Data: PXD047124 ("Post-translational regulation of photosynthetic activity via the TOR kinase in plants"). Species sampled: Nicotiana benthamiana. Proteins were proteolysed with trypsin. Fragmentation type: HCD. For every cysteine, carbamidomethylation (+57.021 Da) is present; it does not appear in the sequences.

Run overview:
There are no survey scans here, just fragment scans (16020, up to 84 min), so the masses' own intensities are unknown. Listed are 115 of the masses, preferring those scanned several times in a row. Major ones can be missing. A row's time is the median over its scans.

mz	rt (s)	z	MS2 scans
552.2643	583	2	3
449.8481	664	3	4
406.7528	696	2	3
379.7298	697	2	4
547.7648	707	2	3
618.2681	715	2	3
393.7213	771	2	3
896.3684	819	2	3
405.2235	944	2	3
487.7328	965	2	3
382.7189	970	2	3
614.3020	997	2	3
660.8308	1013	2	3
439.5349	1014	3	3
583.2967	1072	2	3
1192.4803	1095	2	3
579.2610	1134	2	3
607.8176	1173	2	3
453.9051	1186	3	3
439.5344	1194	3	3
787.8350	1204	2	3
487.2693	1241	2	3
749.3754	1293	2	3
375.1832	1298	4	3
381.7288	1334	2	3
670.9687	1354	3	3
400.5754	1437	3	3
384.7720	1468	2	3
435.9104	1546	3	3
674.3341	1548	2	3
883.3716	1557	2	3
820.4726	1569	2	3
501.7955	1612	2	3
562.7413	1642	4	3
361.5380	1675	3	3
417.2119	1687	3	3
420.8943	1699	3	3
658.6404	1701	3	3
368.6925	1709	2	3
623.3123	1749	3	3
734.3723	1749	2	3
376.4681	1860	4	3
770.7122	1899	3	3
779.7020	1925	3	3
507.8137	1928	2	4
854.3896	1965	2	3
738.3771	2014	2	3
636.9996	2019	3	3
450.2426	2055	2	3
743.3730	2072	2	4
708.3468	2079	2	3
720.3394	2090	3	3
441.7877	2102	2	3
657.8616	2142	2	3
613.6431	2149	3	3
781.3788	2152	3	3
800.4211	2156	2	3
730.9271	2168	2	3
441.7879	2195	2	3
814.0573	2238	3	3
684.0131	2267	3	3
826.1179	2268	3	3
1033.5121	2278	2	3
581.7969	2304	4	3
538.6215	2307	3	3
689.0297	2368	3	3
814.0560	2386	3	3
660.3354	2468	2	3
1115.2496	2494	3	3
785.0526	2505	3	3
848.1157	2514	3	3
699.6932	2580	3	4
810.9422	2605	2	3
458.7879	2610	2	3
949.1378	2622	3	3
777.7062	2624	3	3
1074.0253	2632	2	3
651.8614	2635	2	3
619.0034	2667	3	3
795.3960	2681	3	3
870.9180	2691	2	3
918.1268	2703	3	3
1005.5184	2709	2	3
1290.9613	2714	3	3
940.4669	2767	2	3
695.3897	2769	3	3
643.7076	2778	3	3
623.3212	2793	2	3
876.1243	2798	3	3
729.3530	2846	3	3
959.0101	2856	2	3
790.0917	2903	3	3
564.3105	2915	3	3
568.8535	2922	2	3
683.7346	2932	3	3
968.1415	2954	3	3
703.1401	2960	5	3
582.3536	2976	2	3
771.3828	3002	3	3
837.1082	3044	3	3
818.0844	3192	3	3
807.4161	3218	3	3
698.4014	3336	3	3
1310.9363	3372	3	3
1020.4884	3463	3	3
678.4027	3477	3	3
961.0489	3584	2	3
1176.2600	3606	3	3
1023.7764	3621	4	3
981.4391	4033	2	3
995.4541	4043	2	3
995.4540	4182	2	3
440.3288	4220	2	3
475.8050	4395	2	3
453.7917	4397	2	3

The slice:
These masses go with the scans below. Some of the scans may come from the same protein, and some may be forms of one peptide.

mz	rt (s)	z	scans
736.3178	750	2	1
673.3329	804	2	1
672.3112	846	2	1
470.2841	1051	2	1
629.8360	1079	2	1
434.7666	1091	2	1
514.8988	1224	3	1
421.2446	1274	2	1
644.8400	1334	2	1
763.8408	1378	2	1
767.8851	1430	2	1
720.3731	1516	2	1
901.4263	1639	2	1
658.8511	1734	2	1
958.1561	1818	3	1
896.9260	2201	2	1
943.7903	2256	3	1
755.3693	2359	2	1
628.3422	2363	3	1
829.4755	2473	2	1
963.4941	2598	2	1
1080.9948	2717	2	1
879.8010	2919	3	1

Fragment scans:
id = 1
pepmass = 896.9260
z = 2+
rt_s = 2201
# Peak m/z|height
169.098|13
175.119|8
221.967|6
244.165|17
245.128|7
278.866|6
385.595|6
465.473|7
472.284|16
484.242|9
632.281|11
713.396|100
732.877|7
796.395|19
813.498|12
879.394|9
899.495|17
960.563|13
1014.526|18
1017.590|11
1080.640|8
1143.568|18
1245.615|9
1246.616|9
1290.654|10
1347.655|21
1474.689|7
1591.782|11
Interpretation: NSPFGFEDSVPGSPLSR (confident)
What each peak is: y1 +R (175.119); y4 +PLS (472.284); y7 +PGS (713.396); y9 +SV (899.495); y10 +D (1014.526); y11 +E (1143.568); y13 +GF (1347.655); y15 +PF (1591.782); y15^2 (796.395); y2-NH3 (245.128); b6-H2O (632.281)

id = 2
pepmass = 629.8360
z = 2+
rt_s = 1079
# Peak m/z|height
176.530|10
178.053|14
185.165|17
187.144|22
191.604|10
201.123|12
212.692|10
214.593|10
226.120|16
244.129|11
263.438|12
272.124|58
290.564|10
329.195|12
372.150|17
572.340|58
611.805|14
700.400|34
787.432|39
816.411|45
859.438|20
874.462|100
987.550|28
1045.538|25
Interpretation: GDVLSSGAPQVTK (probable)
What each peak is: y5 (572.340); y7 +GA (700.400); y8 +S (787.432); y9 +S (874.462); y10 +L (987.550); b3 +GDV (272.124); a3 (244.129); internal LS (201.123); internal PQ (226.120)

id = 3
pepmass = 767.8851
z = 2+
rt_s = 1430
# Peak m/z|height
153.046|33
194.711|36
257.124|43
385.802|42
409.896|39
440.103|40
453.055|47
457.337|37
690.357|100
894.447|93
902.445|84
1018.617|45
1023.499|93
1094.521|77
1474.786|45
Interpretation: ALAGQAEGFGGSSIGGR (probable)
What each peak is: y8 (690.357); y10 +GF (894.447); y11 +E (1023.499); y12 +A (1094.521); b10 (902.445); internal AGQ (257.124)

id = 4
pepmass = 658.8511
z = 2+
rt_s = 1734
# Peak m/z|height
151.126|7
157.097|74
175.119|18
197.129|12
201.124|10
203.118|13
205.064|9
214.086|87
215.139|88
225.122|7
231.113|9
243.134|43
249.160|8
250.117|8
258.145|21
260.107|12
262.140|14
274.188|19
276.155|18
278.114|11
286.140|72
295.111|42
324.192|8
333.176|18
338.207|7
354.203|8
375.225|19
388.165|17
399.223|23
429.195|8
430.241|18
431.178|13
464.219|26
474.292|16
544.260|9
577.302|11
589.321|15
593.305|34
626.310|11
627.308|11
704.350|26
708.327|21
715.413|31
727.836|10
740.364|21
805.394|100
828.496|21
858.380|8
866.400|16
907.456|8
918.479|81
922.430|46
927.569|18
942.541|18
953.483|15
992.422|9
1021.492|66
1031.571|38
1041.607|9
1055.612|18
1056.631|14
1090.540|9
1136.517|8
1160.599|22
Interpretation: GVELLTDDVVEK (confident)
What each peak is: y2 +EK (276.155); y3 +V (375.225); y4 +V (474.292); y5 +D (589.321); y6 +D (704.350); y7 +T (805.394); y8 +L (918.479); y9 +L (1031.571); y10 +E (1160.599); b2 +GV (157.097); b3 +E (286.140); b4 +L (399.223); a3 (258.145); internal DDVV (429.195); internal TDDV (431.178)
Apparently also in the isolation window: LEYNYNSHNVYIMADK (3+, m/z 658.64): b2 (243.134); y2 (262.140); y3 (333.176); y4 (464.219); y5 (577.302); y6 (740.364); y8 (953.483); y9 (1090.540)

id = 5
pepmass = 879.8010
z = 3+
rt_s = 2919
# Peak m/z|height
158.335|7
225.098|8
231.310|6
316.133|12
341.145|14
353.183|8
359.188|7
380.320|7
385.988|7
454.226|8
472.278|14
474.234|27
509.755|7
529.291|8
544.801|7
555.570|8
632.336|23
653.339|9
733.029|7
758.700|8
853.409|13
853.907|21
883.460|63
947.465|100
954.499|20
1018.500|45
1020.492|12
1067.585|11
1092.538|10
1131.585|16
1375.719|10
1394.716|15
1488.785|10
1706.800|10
Interpretation: STLGLSYGLTLSEALIAPAM[+15.9949]PSTTAR (possible)
What each peak is: y6 (632.336); y9 +PAM[+15.9949] (947.465); y9^2 (474.234); y10 +A (1018.500); y10^2 (509.755); y11 +I (1131.585); b5 (472.278); y9-CH4SO (883.460); y10-CH4SO (954.499); y11-CH4SO (1067.585); b14-H2O (1375.719); b15-H2O (1488.785); internal PAM[+15.9949] (316.133)

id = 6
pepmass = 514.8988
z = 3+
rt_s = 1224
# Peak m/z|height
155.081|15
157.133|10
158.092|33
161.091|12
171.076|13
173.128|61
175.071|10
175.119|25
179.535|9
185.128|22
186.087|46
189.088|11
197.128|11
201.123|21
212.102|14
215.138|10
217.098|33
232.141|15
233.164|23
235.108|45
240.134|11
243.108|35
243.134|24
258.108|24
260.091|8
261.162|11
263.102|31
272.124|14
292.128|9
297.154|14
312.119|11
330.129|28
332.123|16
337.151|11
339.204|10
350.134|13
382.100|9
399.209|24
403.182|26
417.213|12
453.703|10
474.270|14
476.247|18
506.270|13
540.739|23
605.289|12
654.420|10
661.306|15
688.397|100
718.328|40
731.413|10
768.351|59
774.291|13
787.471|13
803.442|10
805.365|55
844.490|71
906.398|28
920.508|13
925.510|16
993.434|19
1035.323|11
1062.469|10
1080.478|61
Interpretation: FDSISSTSGFDHSR (confident)
What each peak is: y1 +R (175.119); y3 +HS (399.209); y5 +FD (661.306); y6 +G (718.328); y7 +S (805.365); y7^2 (403.182); y8 +T (906.398); y8^2 (453.703); y9 +S (993.434); y10 +S (1080.478); y10^2 (540.739); b2 +FD (263.102); b3 +S (350.134); y1-NH3 (158.092); y10-H2O (1062.469); b3-H2O (332.123); a2 (235.108); internal SGF (292.128)

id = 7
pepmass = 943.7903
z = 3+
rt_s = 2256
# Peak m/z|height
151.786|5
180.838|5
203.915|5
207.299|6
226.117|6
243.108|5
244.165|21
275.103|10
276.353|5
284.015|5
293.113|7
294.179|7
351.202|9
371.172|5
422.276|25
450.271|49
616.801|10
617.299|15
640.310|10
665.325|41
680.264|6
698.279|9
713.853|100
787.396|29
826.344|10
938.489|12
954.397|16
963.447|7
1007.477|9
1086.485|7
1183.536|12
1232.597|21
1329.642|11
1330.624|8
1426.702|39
Interpretation: [+42.0106]-SYYNQQQPPVGVPPPQGYPPEGYPK (probable)
What each peak is: y2 +PK (244.165); y7 (787.396); y9 +GY (1007.477); y11 +PQ (1232.597); y11^2 (616.801); y12 +P (1329.642); y12^2 (665.325); y13 +P (1426.702); y13^2 (713.853); y18^2 (938.489); b2 +[+42.0106]-SY (293.113); b5 +YNQ (698.279); b6 +Q (826.344); b7 +Q (954.397); b2-H2O (275.103); b5-H2O (680.264); internal QP (226.117); internal NQ (243.108); internal PPV (294.179); internal PPVG (351.202); internal PPVGV (450.271); internal PPPQGY (640.310); y11^2 iso1 (617.299)

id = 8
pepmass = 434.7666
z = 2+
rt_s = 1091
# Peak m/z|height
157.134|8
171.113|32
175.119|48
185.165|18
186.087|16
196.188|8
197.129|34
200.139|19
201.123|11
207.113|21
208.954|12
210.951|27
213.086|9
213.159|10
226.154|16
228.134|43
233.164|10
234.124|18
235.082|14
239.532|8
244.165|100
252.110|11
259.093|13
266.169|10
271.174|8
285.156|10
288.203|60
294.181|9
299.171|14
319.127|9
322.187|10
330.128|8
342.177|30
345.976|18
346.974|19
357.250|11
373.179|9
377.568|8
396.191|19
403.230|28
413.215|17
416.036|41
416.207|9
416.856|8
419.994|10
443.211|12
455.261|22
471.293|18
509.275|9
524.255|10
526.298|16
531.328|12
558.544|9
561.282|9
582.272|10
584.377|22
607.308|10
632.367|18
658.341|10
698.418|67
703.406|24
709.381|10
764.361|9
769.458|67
Interpretation: VANLNIPK (confident)
What each peak is: y2 +PK (244.165); y3 +I (357.250); y4 +N (471.293); y5 +L (584.377); y6 +N (698.418); y7 +A (769.458); b2 +VA (171.113); b3 +N (285.156); y2-H2O (226.154); internal ANL (299.171); internal NLN (342.177); internal ANLN (413.215); internal NLNI (455.261)

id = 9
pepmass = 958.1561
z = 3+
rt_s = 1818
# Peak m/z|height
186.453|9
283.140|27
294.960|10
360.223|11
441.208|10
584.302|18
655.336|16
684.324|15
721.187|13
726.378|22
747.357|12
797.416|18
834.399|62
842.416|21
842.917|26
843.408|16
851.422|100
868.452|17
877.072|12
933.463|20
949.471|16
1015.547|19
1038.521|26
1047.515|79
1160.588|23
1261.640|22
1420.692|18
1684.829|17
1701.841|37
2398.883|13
Interpretation: ALAAQEAAASTALPGQGTTINVSDNSANVK with an M+2 precursor (probable)
What each peak is: y3 +NVK (360.223); y7 (747.357); y8 +S (834.399); y9 +V (933.463); y10 +N (1047.515); y11 +I (1160.588); y12 +T (1261.640); y17 (1701.841); y17^2 (851.422); b6 (584.302); b7 +A (655.336); b8 +A (726.378); b9 +A (797.416); y17-NH3 (1684.829); y17-H2O^2 (842.416); y17-NH3^2 (842.917); b12-H2O (1038.521); internal PGQ (283.140); internal PGQGT (441.208)

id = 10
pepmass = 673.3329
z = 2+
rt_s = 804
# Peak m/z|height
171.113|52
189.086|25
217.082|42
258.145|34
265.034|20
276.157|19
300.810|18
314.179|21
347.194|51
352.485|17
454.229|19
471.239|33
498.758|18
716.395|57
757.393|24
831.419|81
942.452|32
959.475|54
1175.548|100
Interpretation: AVSEQDGQALAEK (confident)
What each peak is: y2 +EK (276.157); y3 +A (347.194); y7 (716.395); y8 +D (831.419); y9 +Q (959.475); y11 +SE (1175.548); b2 +AV (171.113); b3 +S (258.145); y9-NH3 (942.452); y9-H2O^2 (471.239); internal SE-CO (189.086); internal SE (217.082)

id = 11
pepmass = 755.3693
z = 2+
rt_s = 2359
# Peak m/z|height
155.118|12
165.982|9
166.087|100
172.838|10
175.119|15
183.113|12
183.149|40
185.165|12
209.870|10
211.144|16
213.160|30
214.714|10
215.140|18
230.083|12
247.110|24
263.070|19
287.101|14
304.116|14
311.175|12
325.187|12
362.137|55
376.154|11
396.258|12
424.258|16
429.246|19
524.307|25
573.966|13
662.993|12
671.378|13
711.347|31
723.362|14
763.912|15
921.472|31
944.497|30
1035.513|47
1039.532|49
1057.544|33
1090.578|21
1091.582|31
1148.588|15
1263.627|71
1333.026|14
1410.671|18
Interpretation: VM[+15.9949]DLNSYFTYLK (confident)
What each peak is: y4 (524.307); y5 +F (671.378); y7 +SY (921.472); y8 +N (1035.513); y9 +L (1148.588); y10 +D (1263.627); y11 +M[+15.9949] (1410.671); b2 +VM[+15.9949] (247.110); b3 +D (362.137); b2-CH4SO (183.113); internal M[+15.9949]DL (376.154)

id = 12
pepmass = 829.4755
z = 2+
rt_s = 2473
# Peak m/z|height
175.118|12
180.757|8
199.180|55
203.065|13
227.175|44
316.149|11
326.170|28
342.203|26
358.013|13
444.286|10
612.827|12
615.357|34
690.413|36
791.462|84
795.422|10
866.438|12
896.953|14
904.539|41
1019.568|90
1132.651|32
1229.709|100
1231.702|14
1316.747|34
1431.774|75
Interpretation: ILDSPLDITTSTIIR (confident)
What each peak is: y1 +R (175.118); y6 (690.413); y7 +T (791.462); y8 +I (904.539); y9 +D (1019.568); y10 +L (1132.651); y11 +P (1229.709); y11^2 (615.357); y12 +S (1316.747); y13 +D (1431.774); b2 +IL (227.175); b3 +D (342.203); a2 (199.180); internal DS (203.065); internal LDS (316.149); internal PLD (326.170)

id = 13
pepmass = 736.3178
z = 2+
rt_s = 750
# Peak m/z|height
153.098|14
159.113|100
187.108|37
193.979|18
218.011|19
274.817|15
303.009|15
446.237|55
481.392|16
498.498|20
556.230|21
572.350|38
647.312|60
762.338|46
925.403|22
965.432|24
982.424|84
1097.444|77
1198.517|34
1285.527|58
Interpretation: SVSTDGYDSNPSSR (confident)
What each peak is: y4 (446.237); y6 +SN (647.312); y7 +D (762.338); y8 +Y (925.403); y9 +G (982.424); y10 +D (1097.444); y12 +ST (1285.527); b2 +SV (187.108); a2 (159.113)

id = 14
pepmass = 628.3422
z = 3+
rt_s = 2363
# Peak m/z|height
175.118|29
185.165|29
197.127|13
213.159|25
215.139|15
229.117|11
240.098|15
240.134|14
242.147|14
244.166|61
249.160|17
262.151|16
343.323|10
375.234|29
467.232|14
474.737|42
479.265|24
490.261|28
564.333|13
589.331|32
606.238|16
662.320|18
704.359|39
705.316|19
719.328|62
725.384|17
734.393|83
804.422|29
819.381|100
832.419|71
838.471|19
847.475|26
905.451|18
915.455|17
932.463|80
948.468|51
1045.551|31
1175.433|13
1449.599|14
Interpretation: LVEPAAGSIIIDDVDISR (confident)
What each peak is: y1 +R (175.118); y2 +S (262.151); y3 +I (375.234); y4 +D (490.261); y5 +V (589.331); y6 +D (704.359); y7 +D (819.381); y8 +I (932.463); y9 +I (1045.551); b2 +LV (213.159); b8 (725.384); b9 +I (838.471); a2 (185.165); internal VE (229.117); internal PAA (240.134)

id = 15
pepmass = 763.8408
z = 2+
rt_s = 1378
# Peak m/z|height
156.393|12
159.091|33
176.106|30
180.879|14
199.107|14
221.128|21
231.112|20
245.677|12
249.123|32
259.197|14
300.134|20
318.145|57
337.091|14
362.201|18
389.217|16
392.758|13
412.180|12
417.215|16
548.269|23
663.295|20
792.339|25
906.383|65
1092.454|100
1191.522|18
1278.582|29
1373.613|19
Interpretation: FTSVWNEDGESQK (confident)
What each peak is: y3 +SQK (362.201); y5 +GE (548.269); y6 +D (663.295); y7 +E (792.339); y8 +N (906.383); y9 +W (1092.454); y10 +V (1191.522); y11 +S (1278.582); b2 +FT (249.123); b2-H2O (231.112); b3-H2O (318.145); b4-H2O (417.215); a2 (221.128); imm(W) (159.091)

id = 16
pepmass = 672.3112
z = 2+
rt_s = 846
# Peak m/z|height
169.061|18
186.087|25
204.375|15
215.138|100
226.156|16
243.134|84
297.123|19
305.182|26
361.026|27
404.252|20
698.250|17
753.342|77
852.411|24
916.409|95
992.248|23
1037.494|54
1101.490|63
Interpretation: LEGQYSM[+15.9949]DVASK (probable)
What each peak is: y3 +ASK (305.182); y4 +V (404.252); y7 +SM[+15.9949]D (753.342); y8 +Y (916.409); y10 +GQ (1101.490); b2 +LE (243.134); y8-CH4SO (852.411); y10-CH4SO (1037.494); a2 (215.138); internal GQ (186.087)

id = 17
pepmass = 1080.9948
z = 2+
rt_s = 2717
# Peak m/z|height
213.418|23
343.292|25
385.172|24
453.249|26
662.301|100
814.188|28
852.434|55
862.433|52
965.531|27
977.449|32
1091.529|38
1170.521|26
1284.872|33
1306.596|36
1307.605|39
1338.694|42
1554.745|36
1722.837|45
Interpretation: none found

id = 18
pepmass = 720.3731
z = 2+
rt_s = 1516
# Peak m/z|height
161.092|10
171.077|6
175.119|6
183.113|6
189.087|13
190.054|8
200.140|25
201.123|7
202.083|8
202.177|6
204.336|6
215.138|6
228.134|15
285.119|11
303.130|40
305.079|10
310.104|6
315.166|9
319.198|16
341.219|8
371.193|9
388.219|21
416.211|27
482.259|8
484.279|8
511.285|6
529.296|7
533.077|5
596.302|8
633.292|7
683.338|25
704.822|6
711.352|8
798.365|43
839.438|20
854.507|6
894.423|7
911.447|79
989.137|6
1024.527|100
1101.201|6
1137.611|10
Interpretation: TSNILLDSNYTAK (confident)
What each peak is: y3 +TAK (319.198); y4 +Y (482.259); y5 +N (596.302); y6 +S (683.338); y7 +D (798.365); y8 +L (911.447); y9 +L (1024.527); y10 +I (1137.611); b2 +TS (189.087); b3 +N (303.130); b4 +I (416.211); b5 +L (529.296); y2-H2O (200.140); y2-NH3 (201.123); y8-NH3 (894.423); b2-H2O (171.077); b3-H2O (285.119); b5-H2O (511.285); a2 (161.092); a4 (388.219); internal SN (202.083); internal NI (228.134); internal SNI (315.166); internal NIL (341.219)

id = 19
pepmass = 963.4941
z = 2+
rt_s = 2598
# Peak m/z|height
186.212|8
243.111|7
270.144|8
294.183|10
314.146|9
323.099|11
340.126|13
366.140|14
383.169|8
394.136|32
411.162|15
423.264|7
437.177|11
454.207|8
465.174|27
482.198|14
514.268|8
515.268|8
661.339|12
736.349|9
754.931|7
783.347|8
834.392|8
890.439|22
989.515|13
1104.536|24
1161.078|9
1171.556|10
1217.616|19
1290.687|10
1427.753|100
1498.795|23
Interpretation: ANNGAAPLIDVTQFGYFK (confident)
What each peak is: y2 +FK (294.183); y4 +GY (514.268); y5 +F (661.339); y7 +TQ (890.439); y8 +V (989.515); y9 +D (1104.536); y10 +I (1217.616); y12 +PL (1427.753); y13 +A (1498.795); b4-NH3 (340.126); b5-NH3 (411.162); b6-NH3 (482.198); internal NGA (243.111); internal NGAA (314.146)

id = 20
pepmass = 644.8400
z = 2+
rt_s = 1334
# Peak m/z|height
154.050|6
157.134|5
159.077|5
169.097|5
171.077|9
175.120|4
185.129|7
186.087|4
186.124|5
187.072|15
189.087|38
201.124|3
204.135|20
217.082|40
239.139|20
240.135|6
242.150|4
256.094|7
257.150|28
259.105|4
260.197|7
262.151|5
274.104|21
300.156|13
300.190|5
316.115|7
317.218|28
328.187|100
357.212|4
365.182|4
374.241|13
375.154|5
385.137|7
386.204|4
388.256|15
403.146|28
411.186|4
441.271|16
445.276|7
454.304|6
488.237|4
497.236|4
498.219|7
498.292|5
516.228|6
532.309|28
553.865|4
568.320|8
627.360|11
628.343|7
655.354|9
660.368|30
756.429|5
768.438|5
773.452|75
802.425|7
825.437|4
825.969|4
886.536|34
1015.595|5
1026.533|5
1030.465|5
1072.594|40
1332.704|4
Interpretation: SEGEILQSANLK (confident)
What each peak is: y2 +LK (260.197); y3 +N (374.241); y4 +A (445.276); y5 +S (532.309); y6 +Q (660.368); y7 +L (773.452); y8 +I (886.536); y10 +GE (1072.594); b2 +SE (217.082); b3 +G (274.104); b4 +E (403.146); b5 +I (516.228); y3-NH3 (357.212); y7-NH3 (756.429); b3-H2O (256.094); b4-H2O (385.137); b5-H2O (498.219); a2 (189.087); a4 (375.154); a5 (488.237); internal SA (159.077); internal AN (186.087); internal EG (187.072); internal LQ (242.150); internal GEI (300.156); internal EGE (316.115); internal SANL (386.204)

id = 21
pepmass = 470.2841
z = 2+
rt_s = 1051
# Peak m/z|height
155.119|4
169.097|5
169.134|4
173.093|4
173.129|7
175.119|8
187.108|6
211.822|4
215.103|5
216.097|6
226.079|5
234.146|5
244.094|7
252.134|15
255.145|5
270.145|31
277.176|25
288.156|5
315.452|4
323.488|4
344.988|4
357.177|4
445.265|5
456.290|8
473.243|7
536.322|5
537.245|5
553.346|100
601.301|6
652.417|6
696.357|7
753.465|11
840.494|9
Interpretation: VSTVPLAPR (confident)
What each peak is: y1 +R (175.119); y4 +LAP (456.290); y5 +P (553.346); y5^2 (277.176); y6 +V (652.417); y7 +T (753.465); y8 +S (840.494); b2 +VS (187.108); b3 +T (288.156); y2-NH3 (255.145); y5-NH3 (536.322); b2-H2O (169.097); b3-H2O (270.145)

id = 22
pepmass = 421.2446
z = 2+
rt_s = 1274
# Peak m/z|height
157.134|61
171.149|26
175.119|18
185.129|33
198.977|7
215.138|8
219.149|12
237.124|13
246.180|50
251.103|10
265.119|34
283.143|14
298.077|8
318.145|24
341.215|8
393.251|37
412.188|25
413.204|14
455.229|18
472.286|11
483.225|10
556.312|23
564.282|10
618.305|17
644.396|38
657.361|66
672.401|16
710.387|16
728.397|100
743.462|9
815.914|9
Interpretation: IATYFVK (confident)
What each peak is: y2 +VK (246.180); y3 +F (393.251); y4 +Y (556.312); y5 +T (657.361); y6 +A (728.397); b2 +IA (185.129); y6-H2O (710.387); a2 (157.134); internal TY-CO (237.124); internal TY (265.119); internal TYF (412.188); internal ATYF (483.225)

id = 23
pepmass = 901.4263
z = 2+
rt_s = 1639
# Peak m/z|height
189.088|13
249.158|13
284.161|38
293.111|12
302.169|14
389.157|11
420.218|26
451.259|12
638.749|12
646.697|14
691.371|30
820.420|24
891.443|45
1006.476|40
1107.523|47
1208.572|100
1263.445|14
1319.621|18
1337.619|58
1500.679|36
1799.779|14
Interpretation: TSLYETTDAESAITGSR (confident)
What each peak is: y4 (420.218); y7 +SAI (691.371); y8 +E (820.420); y9 +A (891.443); y10 +D (1006.476); y11 +T (1107.523); y12 +T (1208.572); y13 +E (1337.619); y14 +Y (1500.679); b2 +TS (189.088); b3 +L (302.169); b3-H2O (284.161); internal YE (293.111)

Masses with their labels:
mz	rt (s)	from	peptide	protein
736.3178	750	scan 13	SVSTDGYDSNPSSR	non-specific serine/threonine protein kinase (A0A1U7W3U3)
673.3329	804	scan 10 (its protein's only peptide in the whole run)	AVSEQDGQALAEK	Ras-related protein Rab11A (A0A1U7XXW0) (rests on one peptide)
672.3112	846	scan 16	LEGQYSM[+15.9949]DVASK	non-specific serine/threonine protein kinase (A0A1U7W3U3)
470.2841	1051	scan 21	VSTVPLAPR	a variant or close relative of non-specific serine/threonine protein kinase (A0A1U7W3U3)
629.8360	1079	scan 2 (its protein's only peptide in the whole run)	GDVLSSGAPQVTK	Uncharacterized protein LOC104218945 (A0A1U7VZQ7) (rests on one peptide)
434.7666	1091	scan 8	VANLNIPK	Lysine--tRNA ligase (A0A1U7WKX1)
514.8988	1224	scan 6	FDSISSTSGFDHSR	Epidermal growth factor receptor substrate 15-like 1 (A0A1U7YCY5)
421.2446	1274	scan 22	IATYFVK	Dicarboxylate transporter 2.1, chloroplastic-like (A0A1U7W8P1)
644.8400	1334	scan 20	SEGEILQSANLK	non-specific serine/threonine protein kinase (A0A1U7W3U3)
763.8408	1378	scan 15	FTSVWNEDGESQK	Uncharacterized protein LOC107810220 (A0AC58SX26)
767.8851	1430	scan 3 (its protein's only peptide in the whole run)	ALAGQAEGFGGSSIGGR	Pectate lyase (A0A1U7Y5B6) (rests on one peptide)
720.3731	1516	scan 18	TSNILLDSNYTAK	non-specific serine/threonine protein kinase (A0A1U7W3U3)
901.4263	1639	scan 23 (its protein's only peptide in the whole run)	TSLYETTDAESAITGSR	a variant or close relative of Protein NRT1/ PTR FAMILY 8.3-like isoform X1 (A0A1U7YXX9) (rests on one peptide)
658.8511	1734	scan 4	GVELLTDDVVEK	Uncharacterized protein LOC107810220 (A0AC58SX26)
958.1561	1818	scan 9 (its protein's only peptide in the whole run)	ALAAQEAAASTALPGQGTTINVSDNSANVK with an M+2 precursor	Ras-related protein Rab11A (A0A1U7XXW0) (rests on one peptide)
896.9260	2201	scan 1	NSPFGFEDSVPGSPLSR	Epidermal growth factor receptor substrate 15-like 1 (A0A1U7YCY5)
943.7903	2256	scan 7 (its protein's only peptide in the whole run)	[+42.0106]-SYYNQQQPPVGVPPPQGYPPEGYPK	Cysteine-rich and transmembrane domain-containing protein A-like (A0A1U7Y3U5) (rests on one peptide)
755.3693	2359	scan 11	VM[+15.9949]DLNSYFTYLK	Uncharacterized protein LOC107810220 (A0AC58SX26)
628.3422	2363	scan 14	LVEPAAGSIIIDDVDISR	ABC-type xenobiotic transporter (A0A1U7V817)
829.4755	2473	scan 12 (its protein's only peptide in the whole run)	ILDSPLDITTSTIIR	Ethanolamine-phosphate cytidylyltransferase (A0A1U7YR35) (rests on one peptide)
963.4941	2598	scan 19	ANNGAAPLIDVTQFGYFK	60S ribosomal protein L27a-3-like (A0A1U7UWD7)
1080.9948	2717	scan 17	not assigned	-
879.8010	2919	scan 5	STLGLSYGLTLSEALIAPAM[+15.9949]PSTTAR (uncertain)	Dicarboxylate transporter 2.1, chloroplastic-like (A0A1U7W8P1), if the peptide is right

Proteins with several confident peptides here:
- Scans 1 and 6: 2 peptides of Epidermal growth factor receptor substrate 15-like 1 (LOC104247590, A0A1U7YCY5, Nicotiana sylvestris). These scans cover residues 881-897 and 939-952 of its 987 residues.
- Scans 4, 11 and 15: 3 peptides of Uncharacterized protein LOC107810220 (LOC107810220, A0AC58SX26, Nicotiana tabacum). These scans cover residues 200-211 and 223-247 of its 263 residues.
- Scans 9 and 10: 2 peptides of Ras-related protein Rab11A (LOC104242409, A0A1U7XXW0, Nicotiana sylvestris). These scans cover residues 134-146 and 181-210 of its 216 residues.
- Scans 13, 16, 18, 20 and 21: 5 peptides of non-specific serine/threonine protein kinase (LOC104224727, A0A1U7W3U3, Nicotiana sylvestris) or of its close relatives.